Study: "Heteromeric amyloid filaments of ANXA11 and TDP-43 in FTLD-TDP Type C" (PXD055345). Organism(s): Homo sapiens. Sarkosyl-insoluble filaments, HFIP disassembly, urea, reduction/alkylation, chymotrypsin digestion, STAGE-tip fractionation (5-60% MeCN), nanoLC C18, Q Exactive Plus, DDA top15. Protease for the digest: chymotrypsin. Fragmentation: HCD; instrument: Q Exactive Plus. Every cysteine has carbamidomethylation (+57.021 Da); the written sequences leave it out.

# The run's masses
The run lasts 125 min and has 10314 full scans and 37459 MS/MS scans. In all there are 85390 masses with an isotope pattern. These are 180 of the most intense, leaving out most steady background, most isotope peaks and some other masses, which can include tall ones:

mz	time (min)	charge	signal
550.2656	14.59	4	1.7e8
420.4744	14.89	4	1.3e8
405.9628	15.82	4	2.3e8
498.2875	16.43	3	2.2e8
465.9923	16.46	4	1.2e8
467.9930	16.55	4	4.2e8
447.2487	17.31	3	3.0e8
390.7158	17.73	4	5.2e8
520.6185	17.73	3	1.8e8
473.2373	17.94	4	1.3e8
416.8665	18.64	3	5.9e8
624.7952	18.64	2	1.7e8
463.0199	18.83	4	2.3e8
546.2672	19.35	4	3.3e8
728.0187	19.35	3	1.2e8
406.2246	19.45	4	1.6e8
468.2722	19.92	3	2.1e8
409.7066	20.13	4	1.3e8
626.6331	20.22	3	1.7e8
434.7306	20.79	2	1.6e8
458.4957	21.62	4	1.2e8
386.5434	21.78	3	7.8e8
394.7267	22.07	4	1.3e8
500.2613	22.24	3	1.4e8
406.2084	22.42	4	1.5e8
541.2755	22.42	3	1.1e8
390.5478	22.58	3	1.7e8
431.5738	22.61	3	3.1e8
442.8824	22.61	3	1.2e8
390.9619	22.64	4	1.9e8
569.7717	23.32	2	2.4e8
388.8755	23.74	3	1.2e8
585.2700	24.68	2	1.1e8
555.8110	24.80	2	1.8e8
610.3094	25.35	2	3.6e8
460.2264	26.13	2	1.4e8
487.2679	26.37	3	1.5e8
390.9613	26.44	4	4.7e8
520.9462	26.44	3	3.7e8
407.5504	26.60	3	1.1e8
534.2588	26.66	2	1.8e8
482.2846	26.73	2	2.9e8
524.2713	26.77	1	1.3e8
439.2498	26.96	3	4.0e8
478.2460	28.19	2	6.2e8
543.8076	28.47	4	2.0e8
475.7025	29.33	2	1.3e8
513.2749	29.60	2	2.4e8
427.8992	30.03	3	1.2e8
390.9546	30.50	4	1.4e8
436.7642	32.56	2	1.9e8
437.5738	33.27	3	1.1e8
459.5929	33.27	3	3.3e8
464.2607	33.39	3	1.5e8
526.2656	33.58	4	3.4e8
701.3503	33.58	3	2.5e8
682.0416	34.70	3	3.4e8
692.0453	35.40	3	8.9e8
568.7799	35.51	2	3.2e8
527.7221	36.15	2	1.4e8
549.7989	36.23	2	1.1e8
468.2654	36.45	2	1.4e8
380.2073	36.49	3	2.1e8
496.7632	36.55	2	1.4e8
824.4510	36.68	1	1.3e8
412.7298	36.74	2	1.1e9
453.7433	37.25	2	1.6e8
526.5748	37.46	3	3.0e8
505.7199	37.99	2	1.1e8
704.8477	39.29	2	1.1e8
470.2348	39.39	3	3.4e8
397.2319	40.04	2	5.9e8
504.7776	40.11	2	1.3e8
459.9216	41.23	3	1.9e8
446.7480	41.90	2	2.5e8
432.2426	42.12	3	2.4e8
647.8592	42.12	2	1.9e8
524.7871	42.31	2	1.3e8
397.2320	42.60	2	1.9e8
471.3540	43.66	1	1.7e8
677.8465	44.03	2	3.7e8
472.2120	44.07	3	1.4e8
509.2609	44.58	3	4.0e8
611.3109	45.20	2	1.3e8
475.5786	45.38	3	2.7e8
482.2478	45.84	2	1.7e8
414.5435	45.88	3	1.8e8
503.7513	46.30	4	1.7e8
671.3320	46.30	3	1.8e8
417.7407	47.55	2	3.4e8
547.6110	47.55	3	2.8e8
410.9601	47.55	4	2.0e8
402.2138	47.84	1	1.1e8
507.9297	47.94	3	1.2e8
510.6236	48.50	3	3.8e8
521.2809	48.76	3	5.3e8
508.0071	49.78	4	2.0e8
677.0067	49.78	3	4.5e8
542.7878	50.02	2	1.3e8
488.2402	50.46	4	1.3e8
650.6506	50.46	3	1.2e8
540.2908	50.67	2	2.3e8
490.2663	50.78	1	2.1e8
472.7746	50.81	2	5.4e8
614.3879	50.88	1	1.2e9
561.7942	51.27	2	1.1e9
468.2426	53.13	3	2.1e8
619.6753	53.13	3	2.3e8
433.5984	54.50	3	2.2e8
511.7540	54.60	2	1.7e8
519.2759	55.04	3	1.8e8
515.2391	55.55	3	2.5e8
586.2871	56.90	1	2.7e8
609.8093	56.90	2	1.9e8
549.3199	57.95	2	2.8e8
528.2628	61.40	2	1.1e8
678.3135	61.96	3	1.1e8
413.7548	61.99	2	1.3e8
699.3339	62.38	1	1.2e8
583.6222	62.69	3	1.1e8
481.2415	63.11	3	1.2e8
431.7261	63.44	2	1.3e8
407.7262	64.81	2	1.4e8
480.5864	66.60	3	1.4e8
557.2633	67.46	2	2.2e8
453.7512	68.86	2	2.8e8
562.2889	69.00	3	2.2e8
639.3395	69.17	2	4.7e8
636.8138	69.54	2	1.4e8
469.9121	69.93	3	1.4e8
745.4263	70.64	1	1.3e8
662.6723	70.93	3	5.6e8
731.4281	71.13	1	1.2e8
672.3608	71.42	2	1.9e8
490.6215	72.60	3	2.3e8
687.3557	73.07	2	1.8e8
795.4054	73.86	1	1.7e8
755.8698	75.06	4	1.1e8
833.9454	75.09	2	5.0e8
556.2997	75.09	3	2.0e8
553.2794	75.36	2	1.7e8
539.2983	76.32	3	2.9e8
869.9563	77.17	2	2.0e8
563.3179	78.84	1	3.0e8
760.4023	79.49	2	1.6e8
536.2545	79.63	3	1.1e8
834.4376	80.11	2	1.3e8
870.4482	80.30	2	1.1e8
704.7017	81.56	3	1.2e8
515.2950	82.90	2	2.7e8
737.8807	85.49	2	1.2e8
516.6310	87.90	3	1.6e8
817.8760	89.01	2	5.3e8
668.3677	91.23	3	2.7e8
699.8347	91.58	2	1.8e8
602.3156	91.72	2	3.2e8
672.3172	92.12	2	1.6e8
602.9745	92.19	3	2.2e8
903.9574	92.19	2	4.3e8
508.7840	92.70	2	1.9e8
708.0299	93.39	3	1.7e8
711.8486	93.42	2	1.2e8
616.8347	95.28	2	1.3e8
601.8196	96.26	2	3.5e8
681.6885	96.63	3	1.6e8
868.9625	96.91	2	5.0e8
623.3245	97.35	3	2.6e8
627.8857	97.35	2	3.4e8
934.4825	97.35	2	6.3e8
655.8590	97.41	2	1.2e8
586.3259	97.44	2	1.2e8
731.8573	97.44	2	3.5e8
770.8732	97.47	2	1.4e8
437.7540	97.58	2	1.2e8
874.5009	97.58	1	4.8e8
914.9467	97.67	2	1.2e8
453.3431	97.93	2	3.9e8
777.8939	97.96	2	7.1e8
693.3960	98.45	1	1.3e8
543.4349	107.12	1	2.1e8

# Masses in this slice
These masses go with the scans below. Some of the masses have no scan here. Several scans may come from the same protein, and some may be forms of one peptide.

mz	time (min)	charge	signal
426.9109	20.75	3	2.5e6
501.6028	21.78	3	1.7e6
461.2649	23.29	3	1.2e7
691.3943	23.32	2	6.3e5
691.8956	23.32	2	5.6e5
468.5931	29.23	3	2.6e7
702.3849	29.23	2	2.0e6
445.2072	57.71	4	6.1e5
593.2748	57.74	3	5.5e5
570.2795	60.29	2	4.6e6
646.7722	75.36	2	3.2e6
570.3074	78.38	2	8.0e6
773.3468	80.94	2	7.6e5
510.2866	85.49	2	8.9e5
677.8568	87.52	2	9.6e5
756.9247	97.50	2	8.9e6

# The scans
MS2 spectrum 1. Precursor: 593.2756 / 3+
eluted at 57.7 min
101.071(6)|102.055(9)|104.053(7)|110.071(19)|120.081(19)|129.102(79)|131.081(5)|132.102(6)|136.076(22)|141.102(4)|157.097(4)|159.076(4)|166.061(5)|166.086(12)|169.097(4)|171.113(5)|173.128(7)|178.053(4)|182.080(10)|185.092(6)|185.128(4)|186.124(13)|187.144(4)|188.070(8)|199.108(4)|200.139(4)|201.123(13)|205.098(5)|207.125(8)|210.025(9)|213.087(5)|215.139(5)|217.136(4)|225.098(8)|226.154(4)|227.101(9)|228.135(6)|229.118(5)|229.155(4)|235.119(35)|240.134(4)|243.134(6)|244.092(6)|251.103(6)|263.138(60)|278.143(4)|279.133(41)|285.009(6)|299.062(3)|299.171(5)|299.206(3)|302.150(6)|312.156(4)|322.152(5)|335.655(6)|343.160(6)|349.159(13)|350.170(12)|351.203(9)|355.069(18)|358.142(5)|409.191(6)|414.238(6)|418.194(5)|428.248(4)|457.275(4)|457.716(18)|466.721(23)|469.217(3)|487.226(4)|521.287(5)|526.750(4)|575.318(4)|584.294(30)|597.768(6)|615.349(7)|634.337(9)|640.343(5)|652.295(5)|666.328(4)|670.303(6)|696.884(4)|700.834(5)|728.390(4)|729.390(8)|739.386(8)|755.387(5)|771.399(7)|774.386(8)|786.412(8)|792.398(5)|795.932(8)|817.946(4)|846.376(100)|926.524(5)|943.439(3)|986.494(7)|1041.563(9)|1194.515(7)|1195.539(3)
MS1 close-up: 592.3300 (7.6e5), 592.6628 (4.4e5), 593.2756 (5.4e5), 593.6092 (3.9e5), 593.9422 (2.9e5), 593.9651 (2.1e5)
Explained peaks: 110.071 -> Imm-H, 120.081 -> Imm-F, 136.076 -> Imm-Y, 166.086 -> y1, 263.138 -> y2, 322.152 -> internal PHS, 349.159 -> internal PHN, 350.170 -> y3, 409.191 -> y7-H2O++, 418.194 -> y7++, 457.716 -> y8-H2O++, 466.721 -> y8++, 469.217 -> y4-H2O, 487.226 -> y4, 597.768 -> b9++, 670.303 -> internal PHNPHS, 846.376 -> b6
Candidates:
1. YFRYTDPHNPHSPF - 99%
Source protein: Leucine--tRNA ligase, mitochondrial (LARS2, Q15031)

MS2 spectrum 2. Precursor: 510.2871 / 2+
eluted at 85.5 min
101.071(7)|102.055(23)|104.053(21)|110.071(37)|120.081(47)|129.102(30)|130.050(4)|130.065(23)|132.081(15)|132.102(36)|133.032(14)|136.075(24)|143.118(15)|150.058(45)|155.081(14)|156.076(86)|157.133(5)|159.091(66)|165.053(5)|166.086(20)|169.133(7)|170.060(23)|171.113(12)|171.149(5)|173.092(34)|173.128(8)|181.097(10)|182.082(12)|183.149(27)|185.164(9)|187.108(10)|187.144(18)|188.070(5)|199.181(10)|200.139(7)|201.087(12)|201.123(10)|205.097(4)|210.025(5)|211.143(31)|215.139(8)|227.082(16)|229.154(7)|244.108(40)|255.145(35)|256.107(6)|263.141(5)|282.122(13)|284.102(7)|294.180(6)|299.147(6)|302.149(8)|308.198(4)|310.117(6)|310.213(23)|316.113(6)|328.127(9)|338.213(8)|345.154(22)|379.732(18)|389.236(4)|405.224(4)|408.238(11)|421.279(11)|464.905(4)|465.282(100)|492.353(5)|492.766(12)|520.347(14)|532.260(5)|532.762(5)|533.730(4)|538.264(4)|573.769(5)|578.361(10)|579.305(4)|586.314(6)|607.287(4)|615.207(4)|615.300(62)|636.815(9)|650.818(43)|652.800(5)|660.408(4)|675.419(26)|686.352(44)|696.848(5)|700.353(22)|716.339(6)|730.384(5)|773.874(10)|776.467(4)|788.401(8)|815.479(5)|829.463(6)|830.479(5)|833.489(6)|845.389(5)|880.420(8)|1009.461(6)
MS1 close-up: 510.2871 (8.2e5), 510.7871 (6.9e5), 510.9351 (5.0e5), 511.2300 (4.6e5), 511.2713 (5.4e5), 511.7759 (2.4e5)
Explained peaks: 110.071 -> Imm-H, 156.076 -> y1, 159.091 -> Imm-W, 244.108 -> b2, 255.145 -> y2, 308.198 -> internal PIP, 310.213 -> internal PIV, 338.213 -> y6++, 345.154 -> b3, 379.732 -> y7-H2O++, 408.238 -> y8-H2O++, 421.279 -> internal PIPI, 465.282 -> y4, 520.347 -> internal PIPIV, 578.361 -> y5, 675.419 -> y6, 776.467 -> y7, 815.479 -> y8-H2O, 833.489 -> y8
Candidates:
1. WGTPIPIVH - 99%
Source protein: Leucine--tRNA ligase, mitochondrial (LARS2, Q15031)

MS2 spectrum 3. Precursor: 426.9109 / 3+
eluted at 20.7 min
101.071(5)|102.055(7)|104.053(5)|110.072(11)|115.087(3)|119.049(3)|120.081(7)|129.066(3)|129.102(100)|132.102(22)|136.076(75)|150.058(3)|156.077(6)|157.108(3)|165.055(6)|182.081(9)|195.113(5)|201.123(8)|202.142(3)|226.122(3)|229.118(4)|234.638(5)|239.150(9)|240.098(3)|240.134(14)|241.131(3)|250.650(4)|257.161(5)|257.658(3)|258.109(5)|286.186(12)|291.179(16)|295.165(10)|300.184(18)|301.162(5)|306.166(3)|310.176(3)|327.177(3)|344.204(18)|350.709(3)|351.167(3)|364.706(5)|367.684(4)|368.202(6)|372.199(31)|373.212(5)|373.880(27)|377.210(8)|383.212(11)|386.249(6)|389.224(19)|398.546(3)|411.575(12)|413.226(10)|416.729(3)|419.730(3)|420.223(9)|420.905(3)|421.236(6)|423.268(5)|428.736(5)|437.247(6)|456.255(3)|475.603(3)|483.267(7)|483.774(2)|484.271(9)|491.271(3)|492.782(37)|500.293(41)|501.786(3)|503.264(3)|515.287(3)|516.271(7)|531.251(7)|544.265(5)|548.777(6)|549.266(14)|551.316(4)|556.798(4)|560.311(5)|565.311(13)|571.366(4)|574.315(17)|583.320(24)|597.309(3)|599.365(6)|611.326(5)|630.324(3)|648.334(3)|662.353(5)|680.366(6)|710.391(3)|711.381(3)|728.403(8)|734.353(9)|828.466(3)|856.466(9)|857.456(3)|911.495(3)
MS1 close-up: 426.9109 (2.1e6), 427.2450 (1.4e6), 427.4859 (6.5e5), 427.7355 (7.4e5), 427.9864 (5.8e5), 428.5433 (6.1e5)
Explained peaks: 101.071 -> Imm-Q, 102.055 -> Imm-E, 129.066 -> internal GA, 132.102 -> y1, 136.076 -> Imm-Y, 201.123 -> internal VE-CO, 229.118 -> internal VE, 240.098 -> internal EQ-H2O, 250.650 -> b5++, 257.161 -> internal QK, 258.109 -> internal EQ, 291.179 -> b6-H2O++, 295.165 -> y2, 300.184 -> b6++, 301.162 -> b3, 344.204 -> a4, 364.706 -> b7++, 372.199 -> b4, 419.730 -> b8-H2O++, 420.223 -> b8-NH3++, 420.905 -> precursor-H2O+++, 421.236 -> precursor-NH3+++, 428.736 -> b8++, 483.267 -> b5-NH3, 483.774 -> b9-H2O++, 484.271 -> b9-NH3++, 492.782 -> b9++, 500.293 -> b5, 549.266 -> internal EQKY, 551.316 -> y4, 565.311 -> b10-H2O++, 571.366 -> a6, 574.315 -> b10++, 599.365 -> b6, 662.353 -> y5-H2O, 680.366 -> y5, 710.391 -> b7-H2O, 711.381 -> b7-NH3, 728.403 -> b7, 828.466 -> a8, 856.466 -> b8
Candidates:
1. RSGAKVEQKYL - 99%
Source protein: Leucine--tRNA ligase, mitochondrial (LARS2, Q15031)

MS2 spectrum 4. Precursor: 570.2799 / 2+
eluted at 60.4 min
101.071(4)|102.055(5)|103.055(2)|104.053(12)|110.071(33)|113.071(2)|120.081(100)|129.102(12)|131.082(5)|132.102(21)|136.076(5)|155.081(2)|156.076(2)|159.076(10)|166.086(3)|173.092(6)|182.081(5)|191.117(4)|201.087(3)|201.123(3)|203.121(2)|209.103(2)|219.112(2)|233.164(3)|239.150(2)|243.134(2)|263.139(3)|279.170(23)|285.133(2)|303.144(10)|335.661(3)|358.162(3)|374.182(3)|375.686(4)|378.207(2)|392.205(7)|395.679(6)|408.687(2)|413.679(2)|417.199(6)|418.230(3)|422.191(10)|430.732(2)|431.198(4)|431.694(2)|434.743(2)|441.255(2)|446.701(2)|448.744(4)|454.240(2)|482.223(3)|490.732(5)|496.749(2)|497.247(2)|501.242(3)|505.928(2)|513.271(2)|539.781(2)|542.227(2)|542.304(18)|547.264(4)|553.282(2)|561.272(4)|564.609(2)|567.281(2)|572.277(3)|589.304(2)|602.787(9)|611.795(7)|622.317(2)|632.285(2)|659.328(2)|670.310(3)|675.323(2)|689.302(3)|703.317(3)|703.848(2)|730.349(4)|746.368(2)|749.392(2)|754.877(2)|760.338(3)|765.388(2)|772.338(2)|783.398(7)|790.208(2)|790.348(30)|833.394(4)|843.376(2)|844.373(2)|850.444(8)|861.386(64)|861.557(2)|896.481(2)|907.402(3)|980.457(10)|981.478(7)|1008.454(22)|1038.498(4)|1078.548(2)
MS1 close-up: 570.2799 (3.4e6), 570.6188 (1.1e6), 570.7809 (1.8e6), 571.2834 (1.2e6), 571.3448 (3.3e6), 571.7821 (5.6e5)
Explained peaks: 101.071 -> Imm-Q, 104.053 -> Imm-M, 120.081 -> Imm-F, 131.082 -> a2, 132.102 -> y1, 159.076 -> b2, 191.117 -> internal AF-CO, 219.112 -> internal AF, 279.170 -> y2, 395.679 -> b7++, 422.191 -> b8-H2O++, 431.198 -> b8++, 501.242 -> internal TRQD, 547.264 -> b5, 561.272 -> precursor-H2O++, 675.323 -> b6, 749.392 -> y6, 772.338 -> b7-H2O, 790.348 -> b7, 833.394 -> a8, 843.376 -> b8-H2O, 844.373 -> b8-H2O 13C, 850.444 -> y7, 861.386 -> b8, 980.457 -> a9, 981.478 -> y8, 1008.454 -> b9, 1038.498 -> y9
Candidates:
1. TGMTRQDAFL - 99%
Source protein: Leucine--tRNA ligase, mitochondrial (LARS2, Q15031)

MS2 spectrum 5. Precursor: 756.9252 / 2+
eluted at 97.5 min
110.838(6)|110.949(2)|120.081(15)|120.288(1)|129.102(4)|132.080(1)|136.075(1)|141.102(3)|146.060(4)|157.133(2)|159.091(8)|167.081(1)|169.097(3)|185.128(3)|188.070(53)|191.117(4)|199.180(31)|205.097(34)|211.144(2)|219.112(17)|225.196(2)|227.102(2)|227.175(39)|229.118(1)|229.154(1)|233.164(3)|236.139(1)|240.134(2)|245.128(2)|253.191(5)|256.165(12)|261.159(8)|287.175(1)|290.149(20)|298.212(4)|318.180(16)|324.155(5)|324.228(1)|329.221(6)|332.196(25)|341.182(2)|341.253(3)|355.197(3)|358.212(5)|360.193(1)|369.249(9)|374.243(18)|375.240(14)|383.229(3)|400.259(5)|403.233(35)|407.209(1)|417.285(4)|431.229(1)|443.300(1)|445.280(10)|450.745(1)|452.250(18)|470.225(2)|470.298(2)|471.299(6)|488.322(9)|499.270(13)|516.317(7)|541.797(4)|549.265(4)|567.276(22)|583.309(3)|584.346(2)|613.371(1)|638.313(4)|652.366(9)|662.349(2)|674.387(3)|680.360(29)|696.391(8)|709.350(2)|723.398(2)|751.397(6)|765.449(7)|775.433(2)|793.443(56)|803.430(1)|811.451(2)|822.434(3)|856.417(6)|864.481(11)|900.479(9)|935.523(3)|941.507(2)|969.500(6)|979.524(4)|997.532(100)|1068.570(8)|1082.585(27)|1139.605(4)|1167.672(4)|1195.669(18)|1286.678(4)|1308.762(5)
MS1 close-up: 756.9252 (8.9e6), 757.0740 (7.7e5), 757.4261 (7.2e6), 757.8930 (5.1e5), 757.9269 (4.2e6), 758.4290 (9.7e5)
Explained peaks: 120.081 -> Imm-F, 141.102 -> internal AP-CO, 159.091 -> Imm-W, 169.097 -> internal AP, 191.117 -> internal FA-CO, 199.180 -> a2, 205.097 -> y1, 219.112 -> internal FA, 227.102 -> internal PE, 227.175 -> b2, 229.118 -> internal DI, 233.164 -> internal LF-CO, 240.134 -> internal AAP, 261.159 -> internal LF, 290.149 -> internal FAA, 318.180 -> y2, 324.155 -> internal PPE, 332.196 -> internal LFA, 355.197 -> internal PEK, 374.243 -> b3, 403.233 -> internal LFAA, 417.285 -> a4, 445.280 -> b4, 450.745 -> y7++, 452.250 -> internal PPEK, 470.225 -> internal PEKD, 470.298 -> internal KDIL, 488.322 -> a5, 499.270 -> y8++, 516.317 -> b5, 541.797 -> b10++, 567.276 -> internal PPEKD, 583.309 -> internal PEKDI, 613.371 -> b6, 674.387 -> y5, 680.360 -> internal PPEKDI, 696.391 -> internal PEKDIL, 803.430 -> y6, 900.479 -> y7, 979.524 -> y8-H2O, 997.532 -> y8, 1068.570 -> y9, 1082.585 -> b10, 1139.605 -> y10, 1167.672 -> a11, 1195.669 -> b11, 1286.678 -> y11, 1308.762 -> b12
Candidates:
1. ILFAAPPEKDILW - 99%
Source protein: Leucine--tRNA ligase, mitochondrial (LARS2, Q15031)

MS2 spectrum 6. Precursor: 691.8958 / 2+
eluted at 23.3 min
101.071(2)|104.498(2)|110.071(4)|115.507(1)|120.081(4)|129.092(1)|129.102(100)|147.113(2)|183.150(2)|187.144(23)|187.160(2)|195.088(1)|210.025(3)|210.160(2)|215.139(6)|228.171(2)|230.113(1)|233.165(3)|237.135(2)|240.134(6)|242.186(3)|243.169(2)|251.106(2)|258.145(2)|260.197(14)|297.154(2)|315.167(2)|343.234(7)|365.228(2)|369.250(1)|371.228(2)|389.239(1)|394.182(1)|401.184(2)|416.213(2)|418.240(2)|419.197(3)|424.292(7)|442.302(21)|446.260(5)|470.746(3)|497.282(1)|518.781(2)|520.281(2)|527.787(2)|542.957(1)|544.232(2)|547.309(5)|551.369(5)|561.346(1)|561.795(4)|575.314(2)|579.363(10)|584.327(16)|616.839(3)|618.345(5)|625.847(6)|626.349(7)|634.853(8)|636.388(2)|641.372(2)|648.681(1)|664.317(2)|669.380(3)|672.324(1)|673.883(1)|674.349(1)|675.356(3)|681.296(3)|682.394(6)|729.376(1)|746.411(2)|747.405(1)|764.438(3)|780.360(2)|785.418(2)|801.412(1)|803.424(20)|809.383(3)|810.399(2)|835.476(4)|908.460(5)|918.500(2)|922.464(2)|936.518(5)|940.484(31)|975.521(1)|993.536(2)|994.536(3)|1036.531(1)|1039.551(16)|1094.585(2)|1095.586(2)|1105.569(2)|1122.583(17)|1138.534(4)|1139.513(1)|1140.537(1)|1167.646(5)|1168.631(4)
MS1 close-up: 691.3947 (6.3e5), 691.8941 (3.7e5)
Explained peaks: 101.071 -> Imm-Q, 110.071 -> Imm-H, 187.144 -> a2, 195.088 -> internal HG, 215.139 -> b2, 228.171 -> internal KV, 230.113 -> internal ATG, 237.135 -> internal VH, 240.134 -> internal EK-H2O, 242.186 -> y2-H2O, 243.169 -> y2-NH3, 258.145 -> internal EK, 260.197 -> y2, 297.154 -> internal GEK-H2O, 315.167 -> internal GEK, 343.234 -> b3, 365.228 -> internal KVH, 371.228 -> y3-H2O, 389.239 -> y3, 394.182 -> internal HGQA, 416.213 -> internal TGEK, 418.240 -> b8++, 424.292 -> b4-H2O, 442.302 -> b4, 446.260 -> y4, 470.746 -> y9++, 497.282 -> b10++, 520.281 -> y10++, 547.309 -> y5, 551.369 -> a5, 561.346 -> b5-H2O, 561.795 -> b11++, 579.363 -> b5, 584.327 -> y11++, 616.839 -> b12-H2O++, 618.345 -> y6, 625.847 -> b12++, 626.349 -> b12++ 13C, 636.388 -> b6, 682.394 -> precursor-H2O++, 729.376 -> y7-NH3, 746.411 -> y7, 747.405 -> b7-NH3, 764.438 -> b7, 785.418 -> y8-H2O, 803.424 -> y8, 835.476 -> b8, 922.464 -> y9-H2O, 936.518 -> b9, 940.484 -> y9, 993.536 -> b10, 994.536 -> b10 13C, 1039.551 -> y10, 1105.569 -> b11-NH3, 1122.583 -> b11, 1167.646 -> y11
Candidates:
1. TLKVHGQATGEKL isolated at M+1 - 99%
Source protein: Leucine--tRNA ligase, mitochondrial (LARS2, Q15031)

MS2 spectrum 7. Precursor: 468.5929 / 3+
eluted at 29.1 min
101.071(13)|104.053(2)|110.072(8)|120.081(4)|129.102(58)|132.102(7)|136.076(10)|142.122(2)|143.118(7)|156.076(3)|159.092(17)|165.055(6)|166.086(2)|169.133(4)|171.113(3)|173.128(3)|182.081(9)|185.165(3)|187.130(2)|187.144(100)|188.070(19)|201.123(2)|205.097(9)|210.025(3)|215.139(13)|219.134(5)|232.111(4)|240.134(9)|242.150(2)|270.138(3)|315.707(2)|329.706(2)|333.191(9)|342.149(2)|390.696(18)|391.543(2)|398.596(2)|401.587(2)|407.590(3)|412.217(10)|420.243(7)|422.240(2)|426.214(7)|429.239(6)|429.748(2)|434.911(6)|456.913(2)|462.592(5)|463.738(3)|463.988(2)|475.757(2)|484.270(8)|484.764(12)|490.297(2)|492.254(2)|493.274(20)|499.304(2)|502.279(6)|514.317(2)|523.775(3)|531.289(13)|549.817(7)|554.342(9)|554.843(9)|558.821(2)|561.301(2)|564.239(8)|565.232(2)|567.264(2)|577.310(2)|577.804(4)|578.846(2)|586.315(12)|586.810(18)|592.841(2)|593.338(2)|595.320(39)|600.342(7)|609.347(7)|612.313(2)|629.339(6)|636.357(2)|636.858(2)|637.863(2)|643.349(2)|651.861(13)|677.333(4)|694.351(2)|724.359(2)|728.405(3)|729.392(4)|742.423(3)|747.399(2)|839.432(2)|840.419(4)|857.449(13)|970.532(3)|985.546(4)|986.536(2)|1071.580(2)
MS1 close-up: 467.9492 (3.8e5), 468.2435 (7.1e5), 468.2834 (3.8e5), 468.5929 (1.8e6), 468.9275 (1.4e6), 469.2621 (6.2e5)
Explained peaks: 101.071 -> Imm-Q, 159.092 -> Imm-W, 187.144 -> a2, 205.097 -> y1, 215.139 -> b2, 333.191 -> y2, 422.240 -> b7++, 434.911 -> y10+++, 462.592 -> precursor-H2O+++, 531.289 -> y8++, 561.301 -> y4, 586.315 -> y9-H2O++, 586.810 -> y9-NH3++, 595.320 -> y9++, 600.342 -> b5, 643.349 -> y10-NH3++, 651.861 -> y10++, 1071.580 -> b9
Candidates:
1. TLQTRKDVEKW - 99%
Source protein: Leucine--tRNA ligase, mitochondrial (LARS2, Q15031)

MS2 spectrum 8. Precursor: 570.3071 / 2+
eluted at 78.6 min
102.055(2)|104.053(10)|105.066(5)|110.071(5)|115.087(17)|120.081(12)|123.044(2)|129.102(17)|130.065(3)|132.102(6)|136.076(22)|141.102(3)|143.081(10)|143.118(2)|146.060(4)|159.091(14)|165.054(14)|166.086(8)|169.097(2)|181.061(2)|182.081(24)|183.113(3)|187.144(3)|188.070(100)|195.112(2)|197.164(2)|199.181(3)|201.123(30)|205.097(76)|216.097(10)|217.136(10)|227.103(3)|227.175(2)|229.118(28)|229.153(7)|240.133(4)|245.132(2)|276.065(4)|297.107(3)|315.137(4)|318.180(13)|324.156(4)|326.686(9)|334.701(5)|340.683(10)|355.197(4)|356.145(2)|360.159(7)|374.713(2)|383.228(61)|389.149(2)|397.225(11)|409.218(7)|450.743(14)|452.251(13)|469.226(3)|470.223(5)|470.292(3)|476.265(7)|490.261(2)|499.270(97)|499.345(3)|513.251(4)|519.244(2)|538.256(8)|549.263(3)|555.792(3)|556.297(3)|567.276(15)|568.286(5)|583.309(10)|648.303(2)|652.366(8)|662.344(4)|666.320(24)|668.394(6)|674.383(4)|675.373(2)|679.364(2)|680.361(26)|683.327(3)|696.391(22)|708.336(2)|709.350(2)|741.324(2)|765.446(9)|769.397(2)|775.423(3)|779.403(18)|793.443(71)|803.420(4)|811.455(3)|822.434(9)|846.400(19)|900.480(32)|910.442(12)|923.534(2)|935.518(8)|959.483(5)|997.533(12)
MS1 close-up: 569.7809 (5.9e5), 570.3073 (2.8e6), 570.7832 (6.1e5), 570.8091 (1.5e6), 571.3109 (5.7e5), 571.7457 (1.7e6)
Compared with scan 5, this peptide measures about 373.24 Da lighter. The peaks in common include that scan's y1, y2, y5, y6, y7, y7++, y8 and y8++. Shifted by that mass: scan 5's b5 to 143.081 (b2 here), b6 to 240.133 (b3 here), b10 to 709.350 (b7 here), b11 to 822.434 (b8 here), b12 to 935.518 (b9 here).
Explained peaks: 102.055 -> Imm-E, 115.087 -> a2, 143.081 -> b2, 159.091 -> Imm-W, 205.097 -> y1, 240.133 -> b3, 318.180 -> y2, 324.156 -> internal PPE, 355.197 -> internal PEK, 450.743 -> y7++, 452.251 -> internal PPEK, 470.223 -> internal PEKD, 490.261 -> y8-H2O++, 499.270 -> y8++, 567.276 -> internal PPEKD, 583.309 -> internal PEKDI, 674.383 -> y5, 680.361 -> internal PPEKDI, 696.391 -> internal PEKDIL, 709.350 -> b7, 803.420 -> y6, 822.434 -> b8, 900.480 -> y7, 935.518 -> b9, 997.533 -> y8
Candidates:
1. AAPPEKDILW - 99%
Source protein: Leucine--tRNA ligase, mitochondrial (LARS2, Q15031)

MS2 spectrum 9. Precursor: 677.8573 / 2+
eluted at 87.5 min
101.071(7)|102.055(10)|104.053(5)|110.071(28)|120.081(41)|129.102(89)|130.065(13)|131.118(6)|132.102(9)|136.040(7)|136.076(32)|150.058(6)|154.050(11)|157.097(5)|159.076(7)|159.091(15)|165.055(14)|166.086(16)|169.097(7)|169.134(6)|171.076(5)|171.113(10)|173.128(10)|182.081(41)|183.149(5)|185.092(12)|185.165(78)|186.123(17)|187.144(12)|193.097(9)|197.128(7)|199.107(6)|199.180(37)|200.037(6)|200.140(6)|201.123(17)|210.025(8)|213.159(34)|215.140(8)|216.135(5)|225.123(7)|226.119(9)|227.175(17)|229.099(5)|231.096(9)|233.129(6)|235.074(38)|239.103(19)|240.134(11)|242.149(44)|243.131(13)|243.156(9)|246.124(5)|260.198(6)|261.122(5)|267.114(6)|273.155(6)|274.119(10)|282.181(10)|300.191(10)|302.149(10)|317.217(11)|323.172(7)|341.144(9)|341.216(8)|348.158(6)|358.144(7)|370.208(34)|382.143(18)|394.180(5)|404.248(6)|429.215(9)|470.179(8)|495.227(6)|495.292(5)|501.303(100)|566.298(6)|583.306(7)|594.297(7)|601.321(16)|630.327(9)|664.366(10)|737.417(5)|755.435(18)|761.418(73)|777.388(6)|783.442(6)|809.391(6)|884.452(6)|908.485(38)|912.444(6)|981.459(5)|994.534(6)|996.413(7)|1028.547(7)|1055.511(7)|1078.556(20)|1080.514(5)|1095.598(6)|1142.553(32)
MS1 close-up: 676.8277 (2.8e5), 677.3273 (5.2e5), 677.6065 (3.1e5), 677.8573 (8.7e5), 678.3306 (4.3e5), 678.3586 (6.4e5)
Explained peaks: 104.053 -> Imm-M, 120.081 -> Imm-F, 132.102 -> y1, 136.076 -> Imm-Y, 185.165 -> a2, 213.159 -> b2, 260.198 -> y2, 273.155 -> internal SGK, 282.181 -> b3-H2O, 300.191 -> b3, 317.217 -> y3, 348.158 -> internal LSM(+15.99), 370.208 -> internal PSGK, 382.143 -> internal SM(+15.99)F, 404.248 -> y4, 429.215 -> b4-H2O, 495.227 -> internal LSM(+15.99)F, 501.303 -> y5, 566.298 -> a5, 594.297 -> b5, 630.327 -> internal PYPSGK, 664.366 -> y6, 761.418 -> y7, 908.485 -> y8, 1078.556 -> y10-CH4SO, 1142.553 -> y10
Candidates:
1. VLSM(+15.99)FPYPSGKL - 99%
Source protein: Leucine--tRNA ligase, mitochondrial (LARS2, Q15031)

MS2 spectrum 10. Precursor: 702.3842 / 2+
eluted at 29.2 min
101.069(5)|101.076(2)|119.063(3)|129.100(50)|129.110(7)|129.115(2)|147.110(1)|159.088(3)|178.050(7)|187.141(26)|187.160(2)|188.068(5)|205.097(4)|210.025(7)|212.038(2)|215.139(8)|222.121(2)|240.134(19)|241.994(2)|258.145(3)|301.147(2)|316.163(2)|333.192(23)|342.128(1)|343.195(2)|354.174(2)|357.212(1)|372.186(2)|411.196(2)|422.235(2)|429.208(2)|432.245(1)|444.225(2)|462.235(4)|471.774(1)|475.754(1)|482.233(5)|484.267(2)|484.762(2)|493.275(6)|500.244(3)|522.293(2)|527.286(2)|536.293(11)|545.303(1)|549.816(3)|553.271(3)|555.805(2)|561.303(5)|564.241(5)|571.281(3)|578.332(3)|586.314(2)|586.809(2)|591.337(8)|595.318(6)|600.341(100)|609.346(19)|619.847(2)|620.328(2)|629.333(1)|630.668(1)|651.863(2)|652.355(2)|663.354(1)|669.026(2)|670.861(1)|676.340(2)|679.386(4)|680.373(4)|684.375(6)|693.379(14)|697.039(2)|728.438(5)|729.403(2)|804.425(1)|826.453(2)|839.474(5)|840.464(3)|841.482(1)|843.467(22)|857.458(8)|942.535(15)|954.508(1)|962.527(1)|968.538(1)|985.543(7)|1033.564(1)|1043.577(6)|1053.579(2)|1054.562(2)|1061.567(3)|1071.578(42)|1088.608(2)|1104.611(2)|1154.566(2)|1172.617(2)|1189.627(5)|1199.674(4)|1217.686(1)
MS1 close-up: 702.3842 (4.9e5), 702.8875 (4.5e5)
Same neutral mass as scan 7, at another charge and at about the same time. Shared peaks include scan 7's b5, b7++, b9, y1, y2, y4, y9++ and y10++.
Explained peaks: 187.141 -> a2, 205.097 -> y1, 215.139 -> b2, 240.134 -> internal EK-H2O, 258.145 -> internal EK, 316.163 -> y2-NH3, 333.192 -> y2, 343.195 -> b3, 357.212 -> internal VEK, 422.235 -> b7++, 444.225 -> y3-H2O, 462.235 -> y3, 471.774 -> b8++, 527.286 -> b9-H2O++, 536.293 -> b9++, 561.303 -> y4, 586.314 -> y9-H2O++, 586.809 -> y9-NH3++, 591.337 -> b10-H2O++, 595.318 -> y9++, 600.341 -> b5, 651.863 -> y10++, 693.379 -> precursor-H2O++, 728.438 -> b6, 804.425 -> y6, 843.467 -> b7, 942.535 -> b8, 1043.577 -> a9, 1061.567 -> y8, 1071.578 -> b9, 1189.627 -> y9, 1199.674 -> b10
Candidates:
1. TLQTRKDVEKW - 99%
Source protein: Leucine--tRNA ligase, mitochondrial (LARS2, Q15031)

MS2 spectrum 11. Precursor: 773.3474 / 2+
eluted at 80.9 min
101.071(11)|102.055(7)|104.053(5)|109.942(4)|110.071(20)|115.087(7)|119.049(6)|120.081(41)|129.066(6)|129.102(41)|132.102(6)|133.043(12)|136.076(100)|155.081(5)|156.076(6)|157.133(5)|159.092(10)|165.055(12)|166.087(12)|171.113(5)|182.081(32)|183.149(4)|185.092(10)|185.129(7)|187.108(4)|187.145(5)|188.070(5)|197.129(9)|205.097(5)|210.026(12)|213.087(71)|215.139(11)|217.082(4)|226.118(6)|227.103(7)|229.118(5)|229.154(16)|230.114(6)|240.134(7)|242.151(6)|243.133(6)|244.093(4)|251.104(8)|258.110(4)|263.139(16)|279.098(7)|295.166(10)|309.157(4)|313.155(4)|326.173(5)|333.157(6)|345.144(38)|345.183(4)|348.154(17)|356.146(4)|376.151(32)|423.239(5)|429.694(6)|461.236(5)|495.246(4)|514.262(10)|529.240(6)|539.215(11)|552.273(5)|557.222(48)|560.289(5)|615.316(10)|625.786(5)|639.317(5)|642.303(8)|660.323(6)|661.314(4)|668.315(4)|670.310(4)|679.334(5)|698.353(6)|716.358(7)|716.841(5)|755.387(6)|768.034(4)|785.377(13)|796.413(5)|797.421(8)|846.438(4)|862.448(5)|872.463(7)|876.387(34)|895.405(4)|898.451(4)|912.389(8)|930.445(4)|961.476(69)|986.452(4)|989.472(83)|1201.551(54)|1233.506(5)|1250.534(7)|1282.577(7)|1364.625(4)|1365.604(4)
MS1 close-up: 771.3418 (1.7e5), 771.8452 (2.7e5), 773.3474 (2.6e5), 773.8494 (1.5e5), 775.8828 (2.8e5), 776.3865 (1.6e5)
Explained peaks: 102.055 -> Imm-E, 133.043 -> Imm-C(cam), 136.076 -> Imm-Y, 182.081 -> y1, 326.173 -> internal LPD, 345.144 -> y2, 376.151 -> internal PDY, 429.694 -> b7-H2O++, 514.262 -> b4, 539.215 -> y4-H2O, 557.222 -> y4, 615.316 -> b5, 670.310 -> y5, 698.353 -> b6-H2O, 716.358 -> b6, 876.387 -> b7, 961.476 -> a8, 989.472 -> b8, 1201.551 -> b10, 1364.625 -> b11
Candidates:
1. DREITTCLPDYY - 99%
Source protein: Leucine--tRNA ligase, mitochondrial (LARS2, Q15031)

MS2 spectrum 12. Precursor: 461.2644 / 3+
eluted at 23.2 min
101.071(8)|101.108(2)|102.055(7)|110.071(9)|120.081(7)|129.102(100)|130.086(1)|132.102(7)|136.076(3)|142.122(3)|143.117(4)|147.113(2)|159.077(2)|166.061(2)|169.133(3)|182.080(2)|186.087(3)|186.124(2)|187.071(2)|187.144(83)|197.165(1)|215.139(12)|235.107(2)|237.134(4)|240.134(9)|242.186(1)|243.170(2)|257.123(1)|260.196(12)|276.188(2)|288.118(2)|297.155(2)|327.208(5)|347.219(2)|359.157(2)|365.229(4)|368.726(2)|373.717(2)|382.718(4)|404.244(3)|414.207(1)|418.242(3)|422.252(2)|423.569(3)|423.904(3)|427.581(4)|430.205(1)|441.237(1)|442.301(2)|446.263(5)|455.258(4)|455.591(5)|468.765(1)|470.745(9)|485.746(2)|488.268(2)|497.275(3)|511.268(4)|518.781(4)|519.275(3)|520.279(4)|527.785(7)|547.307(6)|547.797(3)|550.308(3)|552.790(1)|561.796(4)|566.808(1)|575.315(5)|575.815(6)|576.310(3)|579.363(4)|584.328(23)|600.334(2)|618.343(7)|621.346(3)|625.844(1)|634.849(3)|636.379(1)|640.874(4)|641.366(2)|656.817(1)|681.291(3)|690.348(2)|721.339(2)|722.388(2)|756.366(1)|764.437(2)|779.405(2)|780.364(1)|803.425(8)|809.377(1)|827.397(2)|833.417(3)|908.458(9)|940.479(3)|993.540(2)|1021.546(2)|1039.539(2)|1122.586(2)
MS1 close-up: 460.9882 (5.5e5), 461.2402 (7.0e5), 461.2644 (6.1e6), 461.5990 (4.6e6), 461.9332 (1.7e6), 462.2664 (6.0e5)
Explained peaks: 101.071 -> Imm-Q, 101.108 -> Imm-K, 102.055 -> Imm-E, 110.071 -> Imm-H, 132.102 -> y1, 159.077 -> internal TG, 186.087 -> internal GQ, 187.071 -> internal GE, 187.144 -> a2, 215.139 -> b2, 237.134 -> internal VH, 242.186 -> y2-H2O, 243.170 -> y2-NH3, 257.123 -> internal GQA, 260.196 -> y2, 288.118 -> internal TGE, 359.157 -> internal ATGE, 365.229 -> internal KVH, 373.717 -> b7-H2O++, 382.718 -> b7++, 418.242 -> b8++, 422.252 -> internal KVHG, 427.581 -> y12+++, 442.301 -> b4, 446.263 -> y4, 455.258 -> precursor-H2O+++, 455.591 -> precursor-NH3+++, 468.765 -> b9++, 470.745 -> y9++, 488.268 -> b10-H2O++, 497.275 -> b10++, 511.268 -> y10-H2O++, 520.279 -> y10++, 547.307 -> y5, 552.790 -> b11-H2O++, 561.796 -> b11++, 575.315 -> y11-H2O++, 575.815 -> y11-NH3++, 579.363 -> b5, 584.328 -> y11++, 600.334 -> y6-H2O, 618.343 -> y6, 625.844 -> b12++, 636.379 -> b6, 640.874 -> y12++, 764.437 -> b7, 803.425 -> y8, 940.479 -> y9, 993.540 -> b10, 1021.546 -> y10-H2O, 1039.539 -> y10, 1122.586 -> b11
Candidates:
1. TLKVHGQATGEKL - 99%
Source protein: Leucine--tRNA ligase, mitochondrial (LARS2, Q15031)

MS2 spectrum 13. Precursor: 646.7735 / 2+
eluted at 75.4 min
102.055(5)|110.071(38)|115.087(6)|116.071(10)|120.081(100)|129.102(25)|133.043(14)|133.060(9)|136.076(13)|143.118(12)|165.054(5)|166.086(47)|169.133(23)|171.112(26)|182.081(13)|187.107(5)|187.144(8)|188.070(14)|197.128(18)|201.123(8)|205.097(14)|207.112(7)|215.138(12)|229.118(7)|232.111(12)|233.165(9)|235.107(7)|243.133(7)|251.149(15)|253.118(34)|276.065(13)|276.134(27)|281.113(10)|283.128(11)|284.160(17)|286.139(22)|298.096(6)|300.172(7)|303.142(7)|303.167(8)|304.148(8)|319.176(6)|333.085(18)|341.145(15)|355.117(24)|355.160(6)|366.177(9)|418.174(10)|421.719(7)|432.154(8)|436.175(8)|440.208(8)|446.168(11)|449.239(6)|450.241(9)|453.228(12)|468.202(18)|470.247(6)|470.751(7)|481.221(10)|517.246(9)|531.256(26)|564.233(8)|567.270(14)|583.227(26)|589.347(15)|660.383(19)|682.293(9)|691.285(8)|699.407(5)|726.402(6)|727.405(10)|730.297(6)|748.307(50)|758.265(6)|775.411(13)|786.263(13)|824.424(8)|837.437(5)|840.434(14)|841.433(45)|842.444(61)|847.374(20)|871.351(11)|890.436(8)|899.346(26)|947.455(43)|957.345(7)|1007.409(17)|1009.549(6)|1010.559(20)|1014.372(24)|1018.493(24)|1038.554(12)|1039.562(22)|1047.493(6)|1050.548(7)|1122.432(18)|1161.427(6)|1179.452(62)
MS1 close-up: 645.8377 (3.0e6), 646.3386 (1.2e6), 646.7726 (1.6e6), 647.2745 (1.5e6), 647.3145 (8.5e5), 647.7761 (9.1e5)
Explained peaks: 110.071 -> Imm-H, 120.081 -> Imm-F, 133.043 -> Imm-C(cam), 143.118 -> a2, 166.086 -> y1, 171.112 -> b2, 281.113 -> y2, 286.139 -> b3, 333.085 -> internal GDC, 355.117 -> internal GCH, 366.177 -> internal HLD, 418.174 -> a4, 432.154 -> internal GDCV, 446.168 -> b4, 468.202 -> internal GCHL, 531.256 -> y4, 564.233 -> b10++, 691.285 -> y5, 730.297 -> y6-H2O, 748.307 -> y6, 847.374 -> y7, 871.351 -> a8, 899.346 -> b8, 1007.409 -> y8, 1122.432 -> y9, 1179.452 -> y10
Candidates:
1. IGDCVGCHLDF - 99%
Source protein: Leucine--tRNA ligase, mitochondrial (LARS2, Q15031)

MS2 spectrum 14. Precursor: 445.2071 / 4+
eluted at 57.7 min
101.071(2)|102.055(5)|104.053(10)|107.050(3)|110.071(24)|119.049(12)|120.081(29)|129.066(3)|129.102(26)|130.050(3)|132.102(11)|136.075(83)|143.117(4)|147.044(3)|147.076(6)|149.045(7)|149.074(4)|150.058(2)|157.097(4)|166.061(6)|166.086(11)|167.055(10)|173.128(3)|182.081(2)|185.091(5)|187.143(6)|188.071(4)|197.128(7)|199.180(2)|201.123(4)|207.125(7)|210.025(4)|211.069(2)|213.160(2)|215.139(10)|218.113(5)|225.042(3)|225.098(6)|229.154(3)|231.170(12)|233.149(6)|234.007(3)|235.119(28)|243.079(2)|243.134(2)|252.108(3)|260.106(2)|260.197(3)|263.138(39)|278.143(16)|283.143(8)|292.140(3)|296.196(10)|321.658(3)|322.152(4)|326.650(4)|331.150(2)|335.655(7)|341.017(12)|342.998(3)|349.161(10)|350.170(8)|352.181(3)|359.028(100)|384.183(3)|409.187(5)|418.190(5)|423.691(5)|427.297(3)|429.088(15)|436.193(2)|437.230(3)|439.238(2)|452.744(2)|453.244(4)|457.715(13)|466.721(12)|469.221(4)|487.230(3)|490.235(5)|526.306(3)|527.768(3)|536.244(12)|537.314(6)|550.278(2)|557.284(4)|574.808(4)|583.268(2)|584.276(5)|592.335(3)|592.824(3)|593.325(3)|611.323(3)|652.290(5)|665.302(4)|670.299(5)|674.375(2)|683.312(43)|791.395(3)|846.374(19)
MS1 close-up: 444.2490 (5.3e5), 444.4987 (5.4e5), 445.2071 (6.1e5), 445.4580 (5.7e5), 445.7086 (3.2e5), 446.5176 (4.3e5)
Same neutral mass as scan 1, in a different charge state and at about the same time. Recurring here: that scan's b6, y1, y2, y3, y4, y7++ and y8++.
Explained peaks: 110.071 -> Imm-H, 120.081 -> Imm-F, 136.075 -> Imm-Y, 166.086 -> y1, 263.138 -> y2, 283.143 -> a2, 322.152 -> internal PHS, 349.161 -> internal PHN, 350.170 -> y3, 409.187 -> y7-H2O++, 418.190 -> y7++, 423.691 -> b6++, 436.193 -> internal NPHS, 457.715 -> y8-H2O++, 466.721 -> y8++, 469.221 -> y4-H2O, 487.230 -> y4, 536.244 -> internal RYTD, 583.268 -> internal PHNPH, 584.276 -> y5, 670.299 -> internal PHNPHS, 846.374 -> b6
Candidates:
1. YFRYTDPHNPHSPF - 99%
Source protein: Leucine--tRNA ligase, mitochondrial (LARS2, Q15031)

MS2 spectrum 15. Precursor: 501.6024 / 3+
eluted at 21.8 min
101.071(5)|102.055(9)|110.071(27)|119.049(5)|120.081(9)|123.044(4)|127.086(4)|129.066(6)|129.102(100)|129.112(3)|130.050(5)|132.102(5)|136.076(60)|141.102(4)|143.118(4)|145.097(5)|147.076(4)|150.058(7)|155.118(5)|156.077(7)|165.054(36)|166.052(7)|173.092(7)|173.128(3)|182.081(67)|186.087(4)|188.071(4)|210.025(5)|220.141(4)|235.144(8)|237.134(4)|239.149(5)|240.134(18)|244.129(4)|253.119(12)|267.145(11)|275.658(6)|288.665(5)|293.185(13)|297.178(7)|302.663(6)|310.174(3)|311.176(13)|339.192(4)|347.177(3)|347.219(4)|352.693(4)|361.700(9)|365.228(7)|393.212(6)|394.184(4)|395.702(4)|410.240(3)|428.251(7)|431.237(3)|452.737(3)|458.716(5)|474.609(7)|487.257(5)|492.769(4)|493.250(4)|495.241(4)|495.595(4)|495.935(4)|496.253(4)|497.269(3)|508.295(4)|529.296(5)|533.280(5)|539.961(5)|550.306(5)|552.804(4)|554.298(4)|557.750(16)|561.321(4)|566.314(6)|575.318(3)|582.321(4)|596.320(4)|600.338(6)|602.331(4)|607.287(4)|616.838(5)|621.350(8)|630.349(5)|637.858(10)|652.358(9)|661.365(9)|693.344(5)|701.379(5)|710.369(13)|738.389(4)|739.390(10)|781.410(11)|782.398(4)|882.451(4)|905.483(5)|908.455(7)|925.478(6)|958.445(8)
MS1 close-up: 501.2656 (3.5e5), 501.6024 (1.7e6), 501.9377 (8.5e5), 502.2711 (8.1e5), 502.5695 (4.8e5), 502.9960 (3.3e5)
Explained peaks: 101.071 -> Imm-Q, 102.055 -> Imm-E, 110.071 -> Imm-H, 136.076 -> Imm-Y, 182.081 -> y1, 253.119 -> y2, 267.145 -> b5-NH3++, 275.658 -> b5++, 302.663 -> b6-NH3++, 311.176 -> b6++, 347.219 -> b3-H2O, 352.693 -> b7-H2O++, 361.700 -> b7++, 365.228 -> b3, 394.184 -> internal HGQA, 428.251 -> internal GEKL, 495.595 -> precursor-H2O+++, 495.935 -> precursor-NH3+++, 533.280 -> b5-NH3, 550.306 -> b5, 566.314 -> b11-H2O++, 575.318 -> b11++, 616.838 -> b12-H2O++, 621.350 -> b6, 652.358 -> b13-H2O++, 661.365 -> b13++, 781.410 -> y7, 882.451 -> y8, 908.455 -> b9
Candidates:
1. KVHGQATGEKLTAY - 99%
Source protein: Leucine--tRNA ligase, mitochondrial (LARS2, Q15031)

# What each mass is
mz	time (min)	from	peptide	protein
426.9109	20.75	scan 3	RSGAKVEQKYL	LARS2
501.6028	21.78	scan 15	KVHGQATGEKLTAY	LARS2
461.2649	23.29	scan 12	TLKVHGQATGEKL	LARS2
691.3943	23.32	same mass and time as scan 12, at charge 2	TLKVHGQATGEKL	LARS2
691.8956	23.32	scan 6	TLKVHGQATGEKL isolated at M+1	LARS2
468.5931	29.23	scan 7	TLQTRKDVEKW	LARS2
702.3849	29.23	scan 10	TLQTRKDVEKW	LARS2
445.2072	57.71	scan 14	YFRYTDPHNPHSPF	LARS2
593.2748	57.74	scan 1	YFRYTDPHNPHSPF	LARS2
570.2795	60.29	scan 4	TGMTRQDAFL	LARS2
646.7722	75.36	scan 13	IGDCVGCHLDF	LARS2
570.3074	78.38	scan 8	AAPPEKDILW	LARS2
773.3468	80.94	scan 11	DREITTCLPDYY	LARS2
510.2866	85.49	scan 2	WGTPIPIVH	LARS2
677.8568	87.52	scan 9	VLSM(+15.99)FPYPSGKL	LARS2
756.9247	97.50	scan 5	ILFAAPPEKDILW	LARS2

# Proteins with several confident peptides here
- Scans 1, 2, 3, 4, 5, 6, 7, 8, 9, 10, 11, 12, 13, 14 and 15: 12 peptides of Leucine--tRNA ligase, mitochondrial (LARS2, Q15031). These scans cover residues 52-62, 86-97, 171-182, 228-238, 273-299, 415-424, 455-463, 530-543 and 666-678 of its 903 residues.